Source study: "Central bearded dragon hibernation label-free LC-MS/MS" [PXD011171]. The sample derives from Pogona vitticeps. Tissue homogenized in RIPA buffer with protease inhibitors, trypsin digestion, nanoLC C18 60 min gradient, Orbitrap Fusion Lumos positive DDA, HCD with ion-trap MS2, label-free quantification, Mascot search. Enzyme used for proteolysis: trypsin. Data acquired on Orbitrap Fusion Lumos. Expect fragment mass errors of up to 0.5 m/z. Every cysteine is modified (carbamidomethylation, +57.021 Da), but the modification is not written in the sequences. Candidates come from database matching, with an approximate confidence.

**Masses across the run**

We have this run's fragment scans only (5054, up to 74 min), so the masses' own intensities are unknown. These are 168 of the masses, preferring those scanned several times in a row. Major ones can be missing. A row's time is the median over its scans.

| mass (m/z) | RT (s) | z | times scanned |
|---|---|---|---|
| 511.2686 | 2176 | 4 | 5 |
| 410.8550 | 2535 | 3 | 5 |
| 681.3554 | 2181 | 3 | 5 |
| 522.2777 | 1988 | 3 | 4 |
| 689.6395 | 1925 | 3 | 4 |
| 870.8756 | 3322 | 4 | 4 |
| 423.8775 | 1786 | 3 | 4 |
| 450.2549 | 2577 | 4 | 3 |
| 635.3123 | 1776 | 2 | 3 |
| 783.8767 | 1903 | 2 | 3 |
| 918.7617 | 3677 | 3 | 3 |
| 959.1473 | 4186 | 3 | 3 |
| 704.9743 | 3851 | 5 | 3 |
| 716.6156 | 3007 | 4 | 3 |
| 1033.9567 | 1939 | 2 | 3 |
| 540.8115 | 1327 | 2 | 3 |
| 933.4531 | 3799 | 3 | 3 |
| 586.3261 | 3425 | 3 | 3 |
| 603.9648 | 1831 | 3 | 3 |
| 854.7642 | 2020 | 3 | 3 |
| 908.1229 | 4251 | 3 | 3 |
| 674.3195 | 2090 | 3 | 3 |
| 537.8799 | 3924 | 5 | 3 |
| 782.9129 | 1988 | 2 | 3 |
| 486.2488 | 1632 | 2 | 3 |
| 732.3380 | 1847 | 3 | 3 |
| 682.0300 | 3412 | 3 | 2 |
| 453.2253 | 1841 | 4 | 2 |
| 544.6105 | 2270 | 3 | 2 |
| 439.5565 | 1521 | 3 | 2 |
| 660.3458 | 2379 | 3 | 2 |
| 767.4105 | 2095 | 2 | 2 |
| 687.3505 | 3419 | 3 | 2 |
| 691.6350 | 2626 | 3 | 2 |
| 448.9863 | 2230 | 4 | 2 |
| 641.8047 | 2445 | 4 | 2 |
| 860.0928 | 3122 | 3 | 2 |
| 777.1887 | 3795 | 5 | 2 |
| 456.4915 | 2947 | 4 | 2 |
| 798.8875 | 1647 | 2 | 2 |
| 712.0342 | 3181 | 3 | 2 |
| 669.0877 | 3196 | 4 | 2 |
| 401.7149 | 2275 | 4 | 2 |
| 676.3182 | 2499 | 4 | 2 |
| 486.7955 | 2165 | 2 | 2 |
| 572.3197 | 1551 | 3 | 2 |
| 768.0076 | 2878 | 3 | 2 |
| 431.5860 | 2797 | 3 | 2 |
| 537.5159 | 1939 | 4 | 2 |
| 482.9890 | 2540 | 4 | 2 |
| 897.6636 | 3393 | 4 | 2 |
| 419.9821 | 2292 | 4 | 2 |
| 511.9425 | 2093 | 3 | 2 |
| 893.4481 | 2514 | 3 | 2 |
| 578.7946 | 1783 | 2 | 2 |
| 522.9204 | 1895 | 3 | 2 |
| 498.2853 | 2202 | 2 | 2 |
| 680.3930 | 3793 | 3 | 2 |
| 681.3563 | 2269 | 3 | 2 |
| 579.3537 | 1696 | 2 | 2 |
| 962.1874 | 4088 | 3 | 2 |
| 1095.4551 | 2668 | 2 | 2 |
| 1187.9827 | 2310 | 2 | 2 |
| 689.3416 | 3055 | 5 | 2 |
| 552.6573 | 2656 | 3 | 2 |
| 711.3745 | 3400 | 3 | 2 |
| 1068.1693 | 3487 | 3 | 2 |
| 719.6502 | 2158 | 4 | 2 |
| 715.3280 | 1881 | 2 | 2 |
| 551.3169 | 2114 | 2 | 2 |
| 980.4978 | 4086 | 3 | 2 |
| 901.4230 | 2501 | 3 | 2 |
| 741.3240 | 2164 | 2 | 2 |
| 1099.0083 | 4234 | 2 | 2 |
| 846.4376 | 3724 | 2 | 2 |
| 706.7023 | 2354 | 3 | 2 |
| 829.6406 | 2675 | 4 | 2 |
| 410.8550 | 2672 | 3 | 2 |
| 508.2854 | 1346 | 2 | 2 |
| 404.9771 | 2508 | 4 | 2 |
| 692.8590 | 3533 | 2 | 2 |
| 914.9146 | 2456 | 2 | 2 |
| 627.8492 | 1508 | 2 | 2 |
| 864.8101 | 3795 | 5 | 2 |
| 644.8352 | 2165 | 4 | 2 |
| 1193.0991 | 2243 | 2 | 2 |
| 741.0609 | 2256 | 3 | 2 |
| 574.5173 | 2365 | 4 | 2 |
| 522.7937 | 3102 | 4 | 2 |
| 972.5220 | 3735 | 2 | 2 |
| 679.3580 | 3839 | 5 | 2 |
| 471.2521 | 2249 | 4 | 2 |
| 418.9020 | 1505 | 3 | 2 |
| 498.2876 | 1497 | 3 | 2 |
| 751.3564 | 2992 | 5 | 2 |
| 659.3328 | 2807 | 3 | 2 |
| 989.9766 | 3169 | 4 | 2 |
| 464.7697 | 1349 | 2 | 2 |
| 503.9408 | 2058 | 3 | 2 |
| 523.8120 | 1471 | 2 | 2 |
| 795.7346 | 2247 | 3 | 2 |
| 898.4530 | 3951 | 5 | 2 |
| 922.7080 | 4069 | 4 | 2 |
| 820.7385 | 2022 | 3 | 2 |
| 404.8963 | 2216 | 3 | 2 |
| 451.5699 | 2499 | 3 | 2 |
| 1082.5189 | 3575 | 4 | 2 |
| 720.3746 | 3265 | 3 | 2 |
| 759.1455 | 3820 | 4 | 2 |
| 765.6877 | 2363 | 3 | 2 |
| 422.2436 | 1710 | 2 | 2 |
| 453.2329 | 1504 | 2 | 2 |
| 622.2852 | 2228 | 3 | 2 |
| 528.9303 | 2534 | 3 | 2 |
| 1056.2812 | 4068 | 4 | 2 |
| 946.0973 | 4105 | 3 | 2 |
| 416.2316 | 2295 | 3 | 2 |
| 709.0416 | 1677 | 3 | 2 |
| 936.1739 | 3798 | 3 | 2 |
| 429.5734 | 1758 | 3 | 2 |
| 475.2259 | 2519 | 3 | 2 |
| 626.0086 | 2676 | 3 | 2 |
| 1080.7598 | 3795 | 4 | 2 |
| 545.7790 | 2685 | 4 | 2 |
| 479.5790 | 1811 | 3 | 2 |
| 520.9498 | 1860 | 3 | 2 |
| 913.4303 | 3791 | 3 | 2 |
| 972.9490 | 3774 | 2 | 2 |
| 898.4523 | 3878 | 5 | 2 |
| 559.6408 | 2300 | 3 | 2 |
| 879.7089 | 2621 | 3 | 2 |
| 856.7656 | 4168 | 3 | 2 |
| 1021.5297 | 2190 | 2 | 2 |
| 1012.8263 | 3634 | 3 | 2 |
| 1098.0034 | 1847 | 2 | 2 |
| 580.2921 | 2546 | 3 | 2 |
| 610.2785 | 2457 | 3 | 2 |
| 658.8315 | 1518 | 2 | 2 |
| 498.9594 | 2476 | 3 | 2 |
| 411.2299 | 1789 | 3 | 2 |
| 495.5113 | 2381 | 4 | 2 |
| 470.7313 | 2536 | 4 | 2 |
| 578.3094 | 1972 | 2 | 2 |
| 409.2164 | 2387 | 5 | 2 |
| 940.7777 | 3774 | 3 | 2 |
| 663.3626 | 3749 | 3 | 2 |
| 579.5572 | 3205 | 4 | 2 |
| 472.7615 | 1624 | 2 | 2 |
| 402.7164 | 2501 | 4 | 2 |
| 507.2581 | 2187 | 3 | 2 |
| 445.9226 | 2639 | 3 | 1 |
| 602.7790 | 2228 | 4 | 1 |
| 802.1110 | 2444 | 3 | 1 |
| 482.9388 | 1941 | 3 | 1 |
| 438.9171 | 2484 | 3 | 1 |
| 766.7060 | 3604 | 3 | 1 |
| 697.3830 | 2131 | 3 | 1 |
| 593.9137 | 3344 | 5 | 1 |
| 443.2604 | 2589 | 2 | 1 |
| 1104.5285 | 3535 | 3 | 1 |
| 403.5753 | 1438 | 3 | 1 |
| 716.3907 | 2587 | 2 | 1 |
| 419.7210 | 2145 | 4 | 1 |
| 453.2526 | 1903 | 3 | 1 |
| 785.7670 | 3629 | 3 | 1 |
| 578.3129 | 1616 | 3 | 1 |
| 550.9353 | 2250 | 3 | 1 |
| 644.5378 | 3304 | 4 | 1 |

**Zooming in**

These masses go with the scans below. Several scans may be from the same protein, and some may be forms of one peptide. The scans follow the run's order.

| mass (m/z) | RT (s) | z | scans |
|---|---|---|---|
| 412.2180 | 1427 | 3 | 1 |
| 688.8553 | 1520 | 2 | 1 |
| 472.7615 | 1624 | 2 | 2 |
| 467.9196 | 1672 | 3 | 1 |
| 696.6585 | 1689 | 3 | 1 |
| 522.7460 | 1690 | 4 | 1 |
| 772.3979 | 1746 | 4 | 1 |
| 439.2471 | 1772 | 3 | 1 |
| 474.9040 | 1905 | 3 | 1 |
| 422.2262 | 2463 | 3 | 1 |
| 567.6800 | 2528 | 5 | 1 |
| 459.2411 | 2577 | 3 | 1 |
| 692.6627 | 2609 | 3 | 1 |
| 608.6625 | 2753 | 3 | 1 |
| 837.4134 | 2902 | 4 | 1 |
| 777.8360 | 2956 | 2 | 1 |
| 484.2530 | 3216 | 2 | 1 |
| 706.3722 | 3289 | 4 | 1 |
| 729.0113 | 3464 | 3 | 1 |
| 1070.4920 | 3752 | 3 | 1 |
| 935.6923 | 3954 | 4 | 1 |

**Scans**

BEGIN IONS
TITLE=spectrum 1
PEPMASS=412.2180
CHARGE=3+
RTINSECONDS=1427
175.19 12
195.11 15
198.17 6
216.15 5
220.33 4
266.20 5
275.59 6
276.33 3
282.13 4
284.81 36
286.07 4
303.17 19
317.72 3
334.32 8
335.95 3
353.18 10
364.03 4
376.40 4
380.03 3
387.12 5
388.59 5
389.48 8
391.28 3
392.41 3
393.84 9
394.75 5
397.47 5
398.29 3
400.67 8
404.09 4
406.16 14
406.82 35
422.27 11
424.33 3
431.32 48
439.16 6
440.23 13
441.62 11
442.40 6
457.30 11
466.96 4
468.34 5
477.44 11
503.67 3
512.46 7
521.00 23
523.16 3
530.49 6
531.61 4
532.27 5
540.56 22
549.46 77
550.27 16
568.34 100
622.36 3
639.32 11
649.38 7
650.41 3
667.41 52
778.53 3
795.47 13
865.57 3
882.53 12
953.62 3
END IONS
Identified fragments:
| m/z | ion |
|---|---|
| 175.19 | y1 |
| 195.11 | b2 |
| 216.15 | y3^2 |
| 282.13 | b3 |
| 284.81 | b6^2 |
| 303.17 | y2 |
| 334.32 | b7^2 or y5^2 |
| 353.18 | b4 |
| 393.84 | b8-H2O^2 |
| 406.16 | precursor-H2O^3 |
| 422.27 | b5-H2O |
| 431.32 | y3 |
| 440.23 | b5 |
| 441.62 | y7^2 |
| 466.96 | b9^2 |
| 477.44 | y8^2 |
| 521.00 | y9^2 |
| 540.56 | y10-H2O^2 |
| 549.46 | y10^2 |
| 568.34 | y4 |
| 667.41 | y5 |
| 795.47 | y6 |
| 882.53 | y7 |
| 953.62 | y8 |
Peptide: HGSASQVHKQR
Estimated confidence: 99%

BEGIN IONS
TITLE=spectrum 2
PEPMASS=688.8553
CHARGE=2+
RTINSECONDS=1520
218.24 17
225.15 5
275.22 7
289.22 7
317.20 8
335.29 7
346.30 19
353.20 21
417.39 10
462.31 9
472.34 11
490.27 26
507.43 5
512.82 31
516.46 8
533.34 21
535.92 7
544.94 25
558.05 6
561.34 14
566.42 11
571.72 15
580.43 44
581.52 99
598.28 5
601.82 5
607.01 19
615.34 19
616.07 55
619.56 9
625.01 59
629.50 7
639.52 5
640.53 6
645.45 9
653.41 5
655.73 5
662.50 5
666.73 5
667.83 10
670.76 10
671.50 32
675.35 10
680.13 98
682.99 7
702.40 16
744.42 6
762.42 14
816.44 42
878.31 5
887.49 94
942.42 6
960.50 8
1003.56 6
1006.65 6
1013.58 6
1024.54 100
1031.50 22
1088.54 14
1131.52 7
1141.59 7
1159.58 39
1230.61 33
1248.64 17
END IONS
Identified fragments:
| m/z | ion |
|---|---|
| 218.24 | y2 |
| 289.22 | y3 |
| 335.29 | b3-H2O |
| 346.30 | y4 |
| 353.20 | b3 |
| 417.39 | y5 |
| 462.31 | a4 |
| 472.34 | b4-H2O |
| 490.27 | b4 |
| 512.82 | y11^2 |
| 533.34 | a5 |
| 544.94 | b11^2 |
| 561.34 | b5 |
| 580.43 | b12^2 |
| 581.52 | y12^2 |
| 598.28 | y7-NH3 |
| 615.34 | y7 |
| 616.07 | b13^2 or y13-H2O^2 |
| 625.01 | y13^2 |
| 675.35 | b6 |
| 680.13 | precursor-H2O^2 |
| 702.40 | y8 |
| 744.42 | b7-H2O |
| 762.42 | b7 |
| 816.44 | y9 |
| 887.49 | y10 |
| 942.42 | b9-H2O |
| 960.50 | b9 |
| 1003.56 | a10 |
| 1006.65 | y11-H2O |
| 1013.58 | b10-H2O |
| 1024.54 | y11 |
| 1031.50 | b10 |
| 1088.54 | b11 |
| 1131.52 | a12 |
| 1141.59 | b12-H2O |
| 1159.58 | b12 |
| 1230.61 | b13 |
| 1248.64 | y13 |
Peptide: KSHHANSPTAGAAK
Estimated confidence: 99%

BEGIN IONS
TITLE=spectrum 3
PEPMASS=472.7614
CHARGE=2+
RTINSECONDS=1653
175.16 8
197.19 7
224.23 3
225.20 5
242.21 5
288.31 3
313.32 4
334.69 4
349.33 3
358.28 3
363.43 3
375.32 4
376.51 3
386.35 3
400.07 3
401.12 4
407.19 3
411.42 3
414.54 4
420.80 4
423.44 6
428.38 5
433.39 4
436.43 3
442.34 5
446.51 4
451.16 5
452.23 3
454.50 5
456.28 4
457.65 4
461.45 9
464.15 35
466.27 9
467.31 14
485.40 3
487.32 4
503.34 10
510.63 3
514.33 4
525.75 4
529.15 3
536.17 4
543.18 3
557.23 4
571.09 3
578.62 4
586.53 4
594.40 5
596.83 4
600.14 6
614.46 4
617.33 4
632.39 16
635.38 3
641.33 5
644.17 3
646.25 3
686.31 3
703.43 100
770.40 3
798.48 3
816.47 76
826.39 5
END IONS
Identified fragments:
| m/z | ion |
|---|---|
| 175.16 | y1 |
| 224.23 | b2-H2O |
| 225.20 | b2-NH3 |
| 242.21 | b2 |
| 313.32 | b3 |
| 358.28 | y3-NH3 |
| 375.32 | y3 |
| 442.34 | b4 |
| 464.15 | precursor-H2O^2 |
| 485.40 | y4-H2O |
| 503.34 | y4 |
| 632.39 | y5 |
| 703.43 | y6 |
| 770.40 | b7 |
Peptide: LKAEQEAR
Estimated confidence: 80%

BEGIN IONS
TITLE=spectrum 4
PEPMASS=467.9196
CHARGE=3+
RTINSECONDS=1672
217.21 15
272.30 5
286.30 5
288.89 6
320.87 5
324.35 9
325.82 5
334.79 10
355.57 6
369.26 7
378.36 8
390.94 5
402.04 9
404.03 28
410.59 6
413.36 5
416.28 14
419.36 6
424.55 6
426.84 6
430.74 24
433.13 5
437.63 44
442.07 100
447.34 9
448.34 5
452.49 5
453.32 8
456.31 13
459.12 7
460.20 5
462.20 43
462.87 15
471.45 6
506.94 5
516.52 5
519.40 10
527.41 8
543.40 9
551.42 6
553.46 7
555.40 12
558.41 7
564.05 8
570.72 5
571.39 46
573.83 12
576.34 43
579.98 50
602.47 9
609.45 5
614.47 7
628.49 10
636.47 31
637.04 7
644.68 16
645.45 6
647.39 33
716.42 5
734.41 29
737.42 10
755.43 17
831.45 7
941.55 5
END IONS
Identified fragments:
| m/z | ion |
|---|---|
| 324.35 | y6^2 |
| 334.79 | b6^2 |
| 378.36 | b7^2 |
| 416.28 | y8^2 |
| 442.07 | b9^2 |
| 453.32 | b4-NH3 |
| 462.20 | precursor-H2O^3 |
| 519.40 | y4 |
| 543.40 | a5 |
| 558.41 | y5-H2O |
| 571.39 | b5 |
| 576.34 | y5 |
| 609.45 | y11^2 |
| 628.49 | b12^2 |
| 644.68 | y12^2 |
| 647.39 | y6 |
| 716.42 | y7-H2O |
| 734.41 | y7 |
| 737.42 | b7-H2O |
| 755.43 | b7 |
| 831.45 | y8 |
Peptide: LARETPSAGSREK
Estimated confidence: 99%

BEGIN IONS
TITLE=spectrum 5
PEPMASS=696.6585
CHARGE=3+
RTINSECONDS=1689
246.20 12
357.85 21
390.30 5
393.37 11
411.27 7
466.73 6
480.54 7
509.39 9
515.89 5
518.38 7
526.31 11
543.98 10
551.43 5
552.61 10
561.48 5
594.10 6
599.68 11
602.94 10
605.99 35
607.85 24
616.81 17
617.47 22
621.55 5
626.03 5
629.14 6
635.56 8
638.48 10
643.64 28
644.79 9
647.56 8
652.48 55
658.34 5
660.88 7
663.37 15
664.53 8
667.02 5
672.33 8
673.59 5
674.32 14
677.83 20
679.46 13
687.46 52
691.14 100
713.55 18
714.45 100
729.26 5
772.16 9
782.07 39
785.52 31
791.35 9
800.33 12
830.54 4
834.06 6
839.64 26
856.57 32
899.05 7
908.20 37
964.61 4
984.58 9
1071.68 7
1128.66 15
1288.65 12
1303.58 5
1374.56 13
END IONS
Identified fragments:
| m/z | ion |
|---|---|
| 246.20 | a2 |
| 357.85 | y6^2 or y10^3 |
| 390.30 | y3 |
| 393.37 | y7^2 |
| 411.27 | b3 |
| 509.39 | b8^2 |
| 518.38 | y4 |
| 526.31 | b4 |
| 543.98 | b9-H2O^2 |
| 552.61 | b9^2 |
| 605.99 | y16^3 |
| 607.85 | b10-H2O^2 |
| 616.81 | b10^2 |
| 617.47 | y5 |
| 652.48 | b11^2 |
| 663.37 | b5 |
| 664.53 | b5 iso1 |
| 713.55 | y13^2 |
| 714.45 | y6 |
| 782.07 | y14^2 |
| 785.52 | y7 |
| 800.33 | b6 |
| 830.54 | y15-H2O^2 |
| 839.64 | y15^2 |
| 856.57 | y8 |
| 899.05 | y16-H2O^2 |
| 908.20 | y16^2 |
| 964.61 | y17^2 |
| 984.58 | y9 |
| 1071.68 | y10 |
| 1128.66 | y11 |
| 1288.65 | y12 |
| 1303.58 | b11 |
| 1374.56 | b12 |
Peptide: CIHDHHCGSQAAPVKQSR
Estimated confidence: 99%

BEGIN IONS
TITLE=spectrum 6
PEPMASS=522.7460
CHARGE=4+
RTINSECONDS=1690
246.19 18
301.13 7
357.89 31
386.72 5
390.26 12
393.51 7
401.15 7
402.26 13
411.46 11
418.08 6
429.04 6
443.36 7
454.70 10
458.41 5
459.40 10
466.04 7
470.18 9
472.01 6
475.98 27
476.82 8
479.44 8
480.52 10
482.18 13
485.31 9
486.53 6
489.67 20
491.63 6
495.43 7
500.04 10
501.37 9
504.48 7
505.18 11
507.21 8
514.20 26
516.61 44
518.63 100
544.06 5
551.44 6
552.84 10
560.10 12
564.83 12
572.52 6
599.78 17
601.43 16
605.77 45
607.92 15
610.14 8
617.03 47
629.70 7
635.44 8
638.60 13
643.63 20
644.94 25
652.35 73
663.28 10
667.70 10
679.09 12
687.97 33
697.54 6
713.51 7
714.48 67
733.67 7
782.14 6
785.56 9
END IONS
Same neutral mass as scan 5, at another charge and at about the same time. Recurring here: that scan's b9^2, b10^2, b11^2, y3, y6, y7, y13^2 and y16^3.
Identified fragments:
| m/z | ion |
|---|---|
| 246.19 | a2 |
| 357.89 | y6^2 or y10^3 |
| 390.26 | y3 |
| 552.84 | b9^2 |
| 564.83 | y11^2 |
| 605.77 | y16^3 |
| 607.92 | b10-H2O^2 |
| 617.03 | b10^2 |
| 644.94 | y12^2 |
| 652.35 | b11^2 |
| 663.28 | b5 |
| 687.97 | b12^2 |
| 713.51 | y13^2 |
| 714.48 | y6 |
| 785.56 | y7 |
Peptide: CIHDHHCGSQAAPVKQSR
Estimated confidence: 99%

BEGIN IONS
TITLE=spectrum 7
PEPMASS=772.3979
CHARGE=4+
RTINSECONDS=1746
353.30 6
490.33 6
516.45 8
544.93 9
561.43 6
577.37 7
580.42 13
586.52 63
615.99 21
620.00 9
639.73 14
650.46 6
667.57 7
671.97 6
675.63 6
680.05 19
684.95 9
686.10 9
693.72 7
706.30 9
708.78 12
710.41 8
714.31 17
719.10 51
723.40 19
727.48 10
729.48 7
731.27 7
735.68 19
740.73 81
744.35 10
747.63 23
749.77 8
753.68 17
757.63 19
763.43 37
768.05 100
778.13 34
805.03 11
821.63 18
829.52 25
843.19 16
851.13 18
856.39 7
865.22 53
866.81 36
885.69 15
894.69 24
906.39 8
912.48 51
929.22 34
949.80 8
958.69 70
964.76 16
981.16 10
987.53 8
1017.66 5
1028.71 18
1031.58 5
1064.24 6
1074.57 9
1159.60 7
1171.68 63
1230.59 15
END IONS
Relative to scan 2, the neutral mass is about 1709.87 Da heavier. Recurring here: scan 2's b3, b4, b5, b10, b11^2, b12, b12^2 and b13.
Identified fragments:
| m/z | ion |
|---|---|
| 353.30 | b3 |
| 490.33 | b4 |
| 516.45 | b10^2 |
| 544.93 | b11^2 |
| 561.43 | b5 |
| 580.42 | b12^2 |
| 586.52 | y12^2 |
| 615.99 | b13^2 |
| 620.00 | y19^3 |
| 650.46 | y13^2 |
| 680.05 | b14^2 |
| 723.40 | b15^2 |
| 729.48 | y15^2 |
| 744.35 | b7-H2O |
| 753.68 | b24^3 |
| 768.05 | precursor-H2O^4 |
| 778.13 | y16^2 |
| 805.03 | y26^3 |
| 821.63 | y17^2 |
| 829.52 | y8 |
| 851.13 | b18^2 |
| 865.22 | y18^2 |
| 866.81 | y28^3 or b27^3 |
| 894.69 | b19^2 |
| 912.48 | y29^3 or y9-H2O |
| 929.22 | y19^2 |
| 958.69 | b20^2 |
| 964.76 | y20^2 |
| 1017.66 | y10 |
| 1028.71 | y22^2 |
| 1031.58 | b10 |
| 1064.24 | y23^2 |
| 1074.57 | y11 |
| 1159.60 | b12 |
| 1171.68 | y12 |
| 1230.59 | b13 |
Peptide: KSHHANSPTAGAAKSSPASKPGSTPSRPSSAK
Estimated confidence: 99%

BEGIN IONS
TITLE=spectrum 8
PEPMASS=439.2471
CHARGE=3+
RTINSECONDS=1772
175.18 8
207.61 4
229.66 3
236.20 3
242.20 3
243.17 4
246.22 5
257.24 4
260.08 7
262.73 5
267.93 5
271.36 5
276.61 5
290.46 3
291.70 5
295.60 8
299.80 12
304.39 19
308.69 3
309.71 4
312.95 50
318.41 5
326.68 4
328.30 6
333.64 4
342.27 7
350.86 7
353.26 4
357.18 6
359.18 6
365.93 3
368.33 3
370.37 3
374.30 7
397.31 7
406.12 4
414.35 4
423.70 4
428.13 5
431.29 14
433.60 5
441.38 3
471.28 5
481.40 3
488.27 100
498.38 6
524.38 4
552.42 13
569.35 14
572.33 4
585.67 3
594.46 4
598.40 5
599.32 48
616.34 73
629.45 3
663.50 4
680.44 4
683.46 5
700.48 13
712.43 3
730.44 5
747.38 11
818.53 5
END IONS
Identified fragments:
| m/z | ion |
|---|---|
| 175.18 | y1 |
| 246.22 | y2 |
| 257.24 | b2 |
| 299.80 | y6-H2O^2 |
| 308.69 | y6^2 |
| 353.26 | b3-NH3 |
| 370.37 | b3 |
| 431.29 | y4 |
| 481.40 | b4-NH3 |
| 488.27 | y5 |
| 498.38 | b4 |
| 552.42 | b5-NH3 |
| 569.35 | b5 |
| 599.32 | y6-NH3 |
| 616.34 | y6 |
| 700.48 | b6 |
| 747.38 | y7 |
| 818.53 | y8 |
Peptide: KKLQAMQGGQAR
Estimated confidence: 99%

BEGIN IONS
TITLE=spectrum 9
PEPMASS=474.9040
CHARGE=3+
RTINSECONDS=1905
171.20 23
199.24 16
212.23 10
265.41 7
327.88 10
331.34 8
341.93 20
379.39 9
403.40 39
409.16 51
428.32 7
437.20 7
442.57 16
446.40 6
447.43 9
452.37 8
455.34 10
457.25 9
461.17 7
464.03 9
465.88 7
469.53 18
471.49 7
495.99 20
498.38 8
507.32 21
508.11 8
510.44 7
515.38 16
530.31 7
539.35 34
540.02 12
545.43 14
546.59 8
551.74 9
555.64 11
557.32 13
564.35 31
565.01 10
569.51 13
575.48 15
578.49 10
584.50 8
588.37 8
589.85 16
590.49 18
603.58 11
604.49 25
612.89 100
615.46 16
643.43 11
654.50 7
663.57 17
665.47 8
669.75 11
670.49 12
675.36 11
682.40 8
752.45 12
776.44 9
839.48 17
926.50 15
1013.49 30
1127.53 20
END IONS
Identified fragments:
| m/z | ion |
|---|---|
| 171.20 | a2 |
| 199.24 | b2 |
| 409.16 | y12^3 |
| 464.03 | y9^2 |
| 498.38 | y10-H2O^2 |
| 507.32 | y4 |
| 551.74 | b12^2 |
| 564.35 | y11^2 |
| 578.49 | y5 |
| 612.89 | y12^2 |
| 654.50 | y13-H2O^2 |
| 663.57 | y13^2 |
| 665.47 | y6 |
| 752.45 | y7 |
| 839.48 | y8 |
| 926.50 | y9 |
| 1013.49 | y10 |
| 1127.53 | y11 |
Peptide: PTPNSSSSSAKGFR
Estimated confidence: 99%

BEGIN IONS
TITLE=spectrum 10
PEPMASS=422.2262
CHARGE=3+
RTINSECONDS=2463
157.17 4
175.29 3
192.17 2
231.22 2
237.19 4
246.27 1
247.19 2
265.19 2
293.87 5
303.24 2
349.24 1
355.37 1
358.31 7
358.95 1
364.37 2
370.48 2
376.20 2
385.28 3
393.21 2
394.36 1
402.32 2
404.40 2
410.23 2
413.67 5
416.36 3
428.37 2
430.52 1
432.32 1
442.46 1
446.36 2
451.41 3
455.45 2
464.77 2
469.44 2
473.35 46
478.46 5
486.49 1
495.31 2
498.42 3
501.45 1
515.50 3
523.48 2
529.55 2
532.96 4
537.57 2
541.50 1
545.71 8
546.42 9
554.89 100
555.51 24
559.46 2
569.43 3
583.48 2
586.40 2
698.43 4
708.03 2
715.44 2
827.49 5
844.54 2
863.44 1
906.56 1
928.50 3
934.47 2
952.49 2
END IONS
Identified fragments:
| m/z | ion |
|---|---|
| 157.17 | b2 |
| 175.29 | y1 |
| 293.87 | y5^2 |
| 358.31 | y6^2 |
| 385.28 | y3-NH3 |
| 402.32 | y3 |
| 473.35 | y8^2 |
| 498.42 | y4-NH3 |
| 515.50 | y4 |
| 554.89 | y9^2 |
| 586.40 | y5 |
| 844.54 | y7 |
Peptide: GVYTEEALRAR
Estimated confidence: 99%

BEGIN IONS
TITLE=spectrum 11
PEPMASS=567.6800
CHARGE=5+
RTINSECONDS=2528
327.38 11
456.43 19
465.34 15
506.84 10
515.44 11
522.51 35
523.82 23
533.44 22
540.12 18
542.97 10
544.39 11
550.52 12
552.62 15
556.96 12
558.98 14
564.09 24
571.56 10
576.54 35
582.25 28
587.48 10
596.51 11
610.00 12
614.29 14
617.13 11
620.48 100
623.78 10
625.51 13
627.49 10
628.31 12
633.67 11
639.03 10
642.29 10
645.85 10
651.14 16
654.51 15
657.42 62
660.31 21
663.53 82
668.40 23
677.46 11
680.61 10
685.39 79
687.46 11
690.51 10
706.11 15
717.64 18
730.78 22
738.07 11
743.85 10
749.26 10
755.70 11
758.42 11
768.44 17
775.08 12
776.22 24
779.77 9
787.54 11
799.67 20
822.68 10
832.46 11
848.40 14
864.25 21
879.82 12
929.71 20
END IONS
Identified fragments:
| m/z | ion |
|---|---|
| 327.38 | b3 |
| 456.43 | b4 |
| 522.51 | y4 |
| 576.54 | y14^3 |
| 620.48 | y15^3 |
| 657.42 | a6 or y16-H2O^3 |
| 749.26 | y12^2 |
| 787.54 | y6 |
| 799.67 | y13^2 |
| 848.40 | b7 |
| 864.25 | y14^2 |
| 929.71 | y15^2 |
Peptide: RVAENDYEMETQRISPQQHPHLR
Estimated confidence: 99%

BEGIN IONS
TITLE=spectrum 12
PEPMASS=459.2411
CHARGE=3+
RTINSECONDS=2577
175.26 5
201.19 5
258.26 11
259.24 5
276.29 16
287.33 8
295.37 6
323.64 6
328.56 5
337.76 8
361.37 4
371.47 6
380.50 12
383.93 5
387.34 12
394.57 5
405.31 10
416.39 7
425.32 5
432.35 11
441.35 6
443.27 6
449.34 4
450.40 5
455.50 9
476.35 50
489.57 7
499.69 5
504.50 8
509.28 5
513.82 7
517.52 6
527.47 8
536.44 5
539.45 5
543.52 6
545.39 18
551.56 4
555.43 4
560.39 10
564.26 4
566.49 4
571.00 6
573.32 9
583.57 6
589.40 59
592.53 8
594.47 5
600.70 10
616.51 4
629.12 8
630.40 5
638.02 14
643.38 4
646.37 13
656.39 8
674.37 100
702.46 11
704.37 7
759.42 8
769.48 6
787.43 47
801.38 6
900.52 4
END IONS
Identified fragments:
| m/z | ion |
|---|---|
| 258.26 | y2-H2O |
| 276.29 | y2 |
| 337.76 | b6^2 |
| 387.34 | y3-H2O |
| 405.31 | y3 |
| 476.35 | y4 |
| 545.39 | b5 |
| 589.40 | y5 |
| 594.47 | y10^2 |
| 629.12 | y11-H2O^2 |
| 638.02 | y11^2 |
| 656.39 | b6-H2O |
| 674.37 | b6 |
| 702.46 | y6 |
| 769.48 | b7-H2O |
| 787.43 | b7 |
| 900.52 | b8 |
Peptide: TSRAEEILAEEK
Estimated confidence: 99%

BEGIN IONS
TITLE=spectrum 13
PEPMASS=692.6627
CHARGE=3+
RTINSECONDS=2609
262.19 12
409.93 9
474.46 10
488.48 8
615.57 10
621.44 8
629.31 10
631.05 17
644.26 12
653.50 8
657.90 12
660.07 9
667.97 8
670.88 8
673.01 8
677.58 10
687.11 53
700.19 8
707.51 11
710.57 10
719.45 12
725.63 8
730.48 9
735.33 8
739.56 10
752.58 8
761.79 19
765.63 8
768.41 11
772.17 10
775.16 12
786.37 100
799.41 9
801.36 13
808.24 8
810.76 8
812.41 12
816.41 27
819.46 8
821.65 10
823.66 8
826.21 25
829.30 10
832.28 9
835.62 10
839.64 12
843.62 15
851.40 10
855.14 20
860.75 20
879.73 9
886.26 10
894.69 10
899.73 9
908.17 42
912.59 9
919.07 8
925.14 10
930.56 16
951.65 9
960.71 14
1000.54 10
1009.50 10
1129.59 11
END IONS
Identified fragments:
| m/z | ion |
|---|---|
| 262.19 | y2 |
| 409.93 | y7^2 |
| 474.46 | y8^2 |
| 631.05 | y11^2 |
| 644.26 | y5 |
| 687.11 | precursor-H2O^3 |
| 765.63 | b14^2 |
| 799.41 | b7-NH3 |
| 816.41 | b7 |
| 843.62 | b15^2 |
| 860.75 | y15^2 |
| 908.17 | b16^2 |
| 925.14 | y16^2 |
| 951.65 | b17^2 or y17-H2O^2 |
| 960.71 | y17^2 |
| 1000.54 | b9 |
| 1129.59 | b10 |
Peptide: RAEASWDIAEESSPRESR
Estimated confidence: 99%

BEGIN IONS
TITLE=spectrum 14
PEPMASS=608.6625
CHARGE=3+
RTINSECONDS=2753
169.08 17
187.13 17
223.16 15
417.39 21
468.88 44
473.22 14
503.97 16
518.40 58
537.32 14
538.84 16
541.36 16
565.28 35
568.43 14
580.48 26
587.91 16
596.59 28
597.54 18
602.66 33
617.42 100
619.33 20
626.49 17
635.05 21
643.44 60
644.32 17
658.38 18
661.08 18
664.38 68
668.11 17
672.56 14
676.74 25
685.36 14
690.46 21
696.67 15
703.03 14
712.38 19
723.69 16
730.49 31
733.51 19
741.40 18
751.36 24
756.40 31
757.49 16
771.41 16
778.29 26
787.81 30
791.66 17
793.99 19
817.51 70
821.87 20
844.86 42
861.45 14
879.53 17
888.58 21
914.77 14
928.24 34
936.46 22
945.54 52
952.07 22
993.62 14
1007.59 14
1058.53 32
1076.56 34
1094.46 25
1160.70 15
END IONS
Identified fragments: none made
Peptide: unidentified

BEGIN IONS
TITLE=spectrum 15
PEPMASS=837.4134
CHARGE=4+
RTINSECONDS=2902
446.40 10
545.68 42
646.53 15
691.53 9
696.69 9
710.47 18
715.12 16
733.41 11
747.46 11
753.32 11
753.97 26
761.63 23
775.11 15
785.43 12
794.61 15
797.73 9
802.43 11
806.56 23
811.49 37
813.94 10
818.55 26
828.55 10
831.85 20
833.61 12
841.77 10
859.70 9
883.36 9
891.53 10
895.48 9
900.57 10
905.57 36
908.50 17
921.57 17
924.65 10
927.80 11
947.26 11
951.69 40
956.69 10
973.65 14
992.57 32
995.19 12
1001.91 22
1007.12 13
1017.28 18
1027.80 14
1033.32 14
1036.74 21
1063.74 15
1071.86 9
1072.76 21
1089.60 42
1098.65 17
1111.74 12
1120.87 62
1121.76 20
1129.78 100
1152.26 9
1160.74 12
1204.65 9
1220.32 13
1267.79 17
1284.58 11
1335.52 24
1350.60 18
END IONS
Identified fragments:
| m/z | ion |
|---|---|
| 446.40 | y4 |
| 545.68 | y11^2 |
| 646.53 | y6 |
| 710.47 | b6 |
| 761.63 | y7 |
| 818.55 | y8 |
| 833.61 | y17^2 |
| 891.53 | b8-NH3 |
| 905.57 | y9 |
| 908.50 | b8 |
| 951.69 | y28^3 |
| 992.57 | y10 |
| 1036.74 | b19^2 |
| 1089.60 | y11 |
| 1120.87 | b21-H2O^2 |
| 1129.78 | b21^2 |
| 1204.65 | y12 |
| 1220.32 | y24^2 |
Peptide: QRPLSQPTPFALHHATSSDADPSSGDSISLAR
Estimated confidence: 90%

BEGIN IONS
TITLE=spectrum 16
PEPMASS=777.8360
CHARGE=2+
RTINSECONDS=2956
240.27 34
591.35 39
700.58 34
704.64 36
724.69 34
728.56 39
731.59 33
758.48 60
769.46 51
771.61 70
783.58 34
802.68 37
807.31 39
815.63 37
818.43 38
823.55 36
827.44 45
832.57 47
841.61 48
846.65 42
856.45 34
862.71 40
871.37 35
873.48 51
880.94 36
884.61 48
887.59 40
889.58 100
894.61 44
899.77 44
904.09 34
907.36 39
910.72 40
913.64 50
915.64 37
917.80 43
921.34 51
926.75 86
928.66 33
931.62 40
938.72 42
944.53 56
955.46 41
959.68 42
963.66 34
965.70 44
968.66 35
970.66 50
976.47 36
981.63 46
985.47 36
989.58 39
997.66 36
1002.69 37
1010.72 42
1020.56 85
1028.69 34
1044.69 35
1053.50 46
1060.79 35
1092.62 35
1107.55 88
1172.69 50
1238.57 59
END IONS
Identified fragments:
| m/z | ion |
|---|---|
| 591.35 | y5 |
| 832.57 | y8 |
| 889.58 | y9 |
| 1020.56 | y10 |
| 1107.55 | y11 |
| 1238.57 | y12 |
Peptide: MGQMSMGGAIGMNNR
Estimated confidence: 99%

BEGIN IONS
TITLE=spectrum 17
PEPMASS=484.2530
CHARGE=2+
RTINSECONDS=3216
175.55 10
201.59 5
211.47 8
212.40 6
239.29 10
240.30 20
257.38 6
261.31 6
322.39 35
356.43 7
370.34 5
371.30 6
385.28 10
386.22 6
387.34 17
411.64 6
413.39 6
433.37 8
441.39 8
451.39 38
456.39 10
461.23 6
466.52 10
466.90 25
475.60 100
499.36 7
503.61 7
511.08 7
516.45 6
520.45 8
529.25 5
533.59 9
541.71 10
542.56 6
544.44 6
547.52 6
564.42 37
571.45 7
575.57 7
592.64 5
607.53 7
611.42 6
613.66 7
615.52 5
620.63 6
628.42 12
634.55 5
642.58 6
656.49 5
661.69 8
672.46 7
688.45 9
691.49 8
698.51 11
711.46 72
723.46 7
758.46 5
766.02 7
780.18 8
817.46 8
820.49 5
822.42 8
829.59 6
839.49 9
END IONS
Identified fragments:
| m/z | ion |
|---|---|
| 239.29 | b2-H2O |
| 240.30 | b2-NH3 |
| 257.38 | b2 |
| 322.39 | y2 |
| 387.34 | b3-NH3 |
| 433.37 | y3-H2O |
| 451.39 | y3 |
| 475.60 | precursor-H2O^2 |
| 499.36 | b4-H2O |
| 564.42 | y4 |
| 628.42 | b5-H2O |
| 711.46 | y5 |
| 839.49 | y6 |
Peptide: QQFLEFR
Estimated confidence: 98%

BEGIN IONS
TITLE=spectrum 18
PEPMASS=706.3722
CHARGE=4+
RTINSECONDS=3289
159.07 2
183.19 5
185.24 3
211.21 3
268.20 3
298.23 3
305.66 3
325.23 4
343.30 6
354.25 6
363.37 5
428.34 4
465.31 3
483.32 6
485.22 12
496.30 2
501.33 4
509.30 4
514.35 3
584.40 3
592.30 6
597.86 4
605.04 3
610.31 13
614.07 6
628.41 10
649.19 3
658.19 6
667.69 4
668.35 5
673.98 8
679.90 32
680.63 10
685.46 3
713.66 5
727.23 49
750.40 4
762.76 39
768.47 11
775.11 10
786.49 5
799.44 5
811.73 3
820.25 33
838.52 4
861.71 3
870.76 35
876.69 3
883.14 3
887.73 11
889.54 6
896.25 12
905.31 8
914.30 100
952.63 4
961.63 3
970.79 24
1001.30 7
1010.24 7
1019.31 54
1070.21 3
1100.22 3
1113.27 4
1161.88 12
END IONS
Identified fragments:
| m/z | ion |
|---|---|
| 159.07 | b2 |
| 325.23 | b4-H2O |
| 428.34 | y3 |
| 483.32 | b6-H2O |
| 501.33 | b6 |
| 679.90 | y18^3 |
| 685.46 | b8 |
| 727.23 | y12^2 |
| 750.40 | y6-H2O |
| 762.76 | y13^2 |
| 768.47 | y6 |
| 775.11 | y21^3 |
| 786.49 | b9 |
| 820.25 | y14^2 |
| 870.76 | y15^2 |
| 914.30 | y16^2 |
| 970.79 | y17^2 |
| 1019.31 | y18^2 |
| 1113.27 | y20^2 |
| 1161.88 | y21^2 |
Peptide: SAPSSAPSTPLSTDAPEFLVVPKDRPR
Estimated confidence: 99%

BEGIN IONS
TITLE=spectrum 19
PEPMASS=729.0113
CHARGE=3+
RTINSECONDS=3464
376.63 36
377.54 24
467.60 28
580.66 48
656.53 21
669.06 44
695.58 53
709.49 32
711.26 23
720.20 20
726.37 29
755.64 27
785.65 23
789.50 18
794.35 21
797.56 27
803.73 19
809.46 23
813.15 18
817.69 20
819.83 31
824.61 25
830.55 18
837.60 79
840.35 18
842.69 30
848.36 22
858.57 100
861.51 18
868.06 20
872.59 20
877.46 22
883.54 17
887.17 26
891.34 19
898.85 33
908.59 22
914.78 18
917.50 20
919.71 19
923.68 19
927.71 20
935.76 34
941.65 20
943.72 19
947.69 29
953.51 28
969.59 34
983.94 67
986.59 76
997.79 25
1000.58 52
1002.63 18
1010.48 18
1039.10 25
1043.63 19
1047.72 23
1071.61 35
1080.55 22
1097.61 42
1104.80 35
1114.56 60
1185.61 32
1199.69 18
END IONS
Identified fragments:
| m/z | ion |
|---|---|
| 467.60 | y3 or b4 |
| 580.66 | y4 or b5 |
| 695.58 | y5 |
| 709.49 | b6 |
| 803.73 | y12^2 or b13^2 |
| 837.60 | b7 |
| 858.57 | y6 |
| 917.50 | y14^2 |
| 941.65 | b15^2 |
| 986.59 | y7 |
| 1000.58 | b8 |
| 1071.61 | b9 |
| 1114.56 | y8 |
| 1185.61 | y9 |
| 1199.69 | b10 |
Peptide: TLHDIEQYAQQYDIYER
Estimated confidence: 99%

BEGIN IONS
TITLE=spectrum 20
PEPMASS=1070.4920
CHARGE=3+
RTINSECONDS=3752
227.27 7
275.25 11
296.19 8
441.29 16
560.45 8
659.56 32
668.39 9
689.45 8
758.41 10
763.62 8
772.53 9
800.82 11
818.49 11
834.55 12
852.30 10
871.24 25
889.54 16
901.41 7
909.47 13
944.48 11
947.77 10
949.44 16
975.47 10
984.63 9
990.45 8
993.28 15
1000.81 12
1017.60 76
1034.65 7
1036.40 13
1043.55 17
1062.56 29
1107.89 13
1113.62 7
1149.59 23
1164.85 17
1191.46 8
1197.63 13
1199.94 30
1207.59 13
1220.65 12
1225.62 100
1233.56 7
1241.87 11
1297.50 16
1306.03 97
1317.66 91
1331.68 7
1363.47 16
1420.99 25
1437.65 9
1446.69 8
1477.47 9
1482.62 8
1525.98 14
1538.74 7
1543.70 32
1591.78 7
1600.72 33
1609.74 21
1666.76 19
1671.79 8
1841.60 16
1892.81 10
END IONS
Identified fragments:
| m/z | ion |
|---|---|
| 275.25 | y3 |
| 296.19 | b5^2 |
| 560.45 | y5 |
| 659.56 | y12^2 |
| 689.45 | y6 |
| 763.62 | y14-H2O^2 |
| 772.53 | y14^2 |
| 800.82 | y15^2 |
| 818.49 | y7 |
| 889.54 | y8 |
| 944.48 | y18^2 |
| 949.44 | b8 |
| 993.28 | y19^2 |
| 1034.65 | a9 |
| 1062.56 | b9 |
| 1149.59 | y10 |
| 1197.63 | a10 |
| 1207.59 | b10-H2O |
| 1220.65 | y11 |
| 1225.62 | b10 |
| 1317.66 | y12 |
| 1437.65 | b12 |
| 1446.69 | y13 |
| 1538.74 | b13 |
| 1543.70 | y14 |
| 1591.78 | b14-H2O |
| 1600.72 | y15 |
| 1609.74 | b14 |
| 1666.76 | b15 |
| 1671.79 | y16 |
| 1892.81 | b17 |
Peptide: KSDLFQDDLYPDTAGPEPAMEAEEWVAGK
Estimated confidence: 99%

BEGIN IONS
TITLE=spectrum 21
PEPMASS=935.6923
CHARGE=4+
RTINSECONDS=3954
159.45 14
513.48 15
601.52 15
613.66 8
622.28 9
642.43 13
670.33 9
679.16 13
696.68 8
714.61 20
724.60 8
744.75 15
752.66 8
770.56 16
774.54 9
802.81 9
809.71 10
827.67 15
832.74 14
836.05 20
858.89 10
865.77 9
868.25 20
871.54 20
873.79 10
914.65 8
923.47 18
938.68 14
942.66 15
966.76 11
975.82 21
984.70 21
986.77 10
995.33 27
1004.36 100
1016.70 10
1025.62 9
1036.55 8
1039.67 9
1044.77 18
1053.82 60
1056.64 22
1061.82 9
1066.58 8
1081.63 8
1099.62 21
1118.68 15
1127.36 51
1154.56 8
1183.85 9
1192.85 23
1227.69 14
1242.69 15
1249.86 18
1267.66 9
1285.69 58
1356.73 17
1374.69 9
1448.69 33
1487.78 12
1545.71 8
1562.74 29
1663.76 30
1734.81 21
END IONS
Identified fragments:
| m/z | ion |
|---|---|
| 601.52 | b5 |
| 642.43 | y5 |
| 679.16 | b11^2 |
| 714.61 | b6 |
| 744.75 | b12^2 |
| 770.56 | y6 |
| 827.67 | b7 |
| 871.54 | y7 |
| 942.66 | b8 |
| 975.82 | y17^2 |
| 984.70 | y8 |
| 1004.36 | y18^2 |
| 1044.77 | y19-H2O^2 |
| 1053.82 | y19^2 |
| 1056.64 | b9 |
| 1081.63 | y9-H2O |
| 1099.62 | y9 |
| 1127.36 | y20^2 |
| 1183.85 | y21-H2O^2 |
| 1192.85 | y21^2 |
| 1242.69 | b10 |
| 1249.86 | y22^2 |
| 1267.66 | y11-H2O |
| 1285.69 | y11 |
| 1356.73 | b11 |
| 1448.69 | y12 |
| 1487.78 | b12 |
| 1545.71 | y13-NH3 |
| 1562.74 | y13 |
| 1663.76 | y14 |
| 1734.81 | y15 |
Peptide: ITKEEILDNWNMFVGSQATNYGEDLTKEHDEL
Estimated confidence: 99%

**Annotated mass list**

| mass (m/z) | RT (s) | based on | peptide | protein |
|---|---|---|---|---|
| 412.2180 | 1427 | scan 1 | HGSASQVHKQR | NF1 |
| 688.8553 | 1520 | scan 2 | KSHHANSPTAGAAK | MAPRE2 |
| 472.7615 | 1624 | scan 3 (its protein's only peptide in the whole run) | LKAEQEAR (uncertain) | Zinc finger protein 318-like (A0ABM5FSA6), if the peptide is right (rests on one peptide) |
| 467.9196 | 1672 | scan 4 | LARETPSAGSREK | DNM1L |
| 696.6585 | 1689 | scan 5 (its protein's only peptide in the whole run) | CIHDHHCGSQAAPVKQSR | NETO2 (rests on one peptide) |
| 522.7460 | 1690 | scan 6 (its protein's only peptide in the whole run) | CIHDHHCGSQAAPVKQSR | NETO2 (rests on one peptide) |
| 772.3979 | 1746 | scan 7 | KSHHANSPTAGAAKSSPASKPGSTPSRPSSAK | MAPRE2 |
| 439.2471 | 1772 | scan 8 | KKLQAMQGGQAR | ATP6V1G2 |
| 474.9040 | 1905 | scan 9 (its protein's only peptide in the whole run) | PTPNSSSSSAKGFR | Tyrosine 3-monooxygenase (A0A6J0T7A0) (rests on one peptide) |
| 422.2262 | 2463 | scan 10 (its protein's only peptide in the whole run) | GVYTEEALRAR | IMMT (rests on one peptide) |
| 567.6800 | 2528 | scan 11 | RVAENDYEMETQRISPQQHPHLR | NF1 |
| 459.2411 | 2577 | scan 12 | TSRAEEILAEEK | DNM1L |
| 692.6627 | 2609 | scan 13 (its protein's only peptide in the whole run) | RAEASWDIAEESSPRESR | CARMIL3 (rests on one peptide) |
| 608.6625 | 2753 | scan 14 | unknown | - |
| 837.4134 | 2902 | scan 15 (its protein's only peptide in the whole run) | QRPLSQPTPFALHHATSSDADPSSGDSISLAR | CAMSAP1 (rests on one peptide) |
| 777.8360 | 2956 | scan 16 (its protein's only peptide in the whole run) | MGQMSMGGAIGMNNR | NONO (rests on one peptide) |
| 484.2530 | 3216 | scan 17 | QQFLEFR | RCN3 |
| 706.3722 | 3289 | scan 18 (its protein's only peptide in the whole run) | SAPSSAPSTPLSTDAPEFLVVPKDRPR | PITPNC1 (rests on one peptide) |
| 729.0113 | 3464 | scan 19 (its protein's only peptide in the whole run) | TLHDIEQYAQQYDIYER | PKP4 (rests on one peptide) |
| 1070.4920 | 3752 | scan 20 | KSDLFQDDLYPDTAGPEPAMEAEEWVAGK | CORO1B |
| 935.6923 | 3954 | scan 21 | ITKEEILDNWNMFVGSQATNYGEDLTKEHDEL | RCN3 |

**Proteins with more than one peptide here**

- Scans 1 and 11: 2 peptides of Neurofibromin isoform X1 (NF1, A0ABM5EN50). These scans cover residues 2569-2591 and 2811-2821 of its 2835 residues.
- Scans 2 and 7: 2 peptides of Microtubule-associated protein RP/EB family member 2 (MAPRE2, A0A6J0TGE0). These scans cover residues 194-225 of its 326 residues.
- Scans 4 and 12: 2 peptides of Dynamin-1-like protein (DNM1L, A0ABM5GEE2). These scans cover residues 547-559 and 608-619 of its 749 residues.
- Scans 17 and 21: 2 peptides of Reticulocalbin-3 (RCN3, A0A6J0TQ85). These scans cover residues 241-247 and 291-322 of its 322 residues.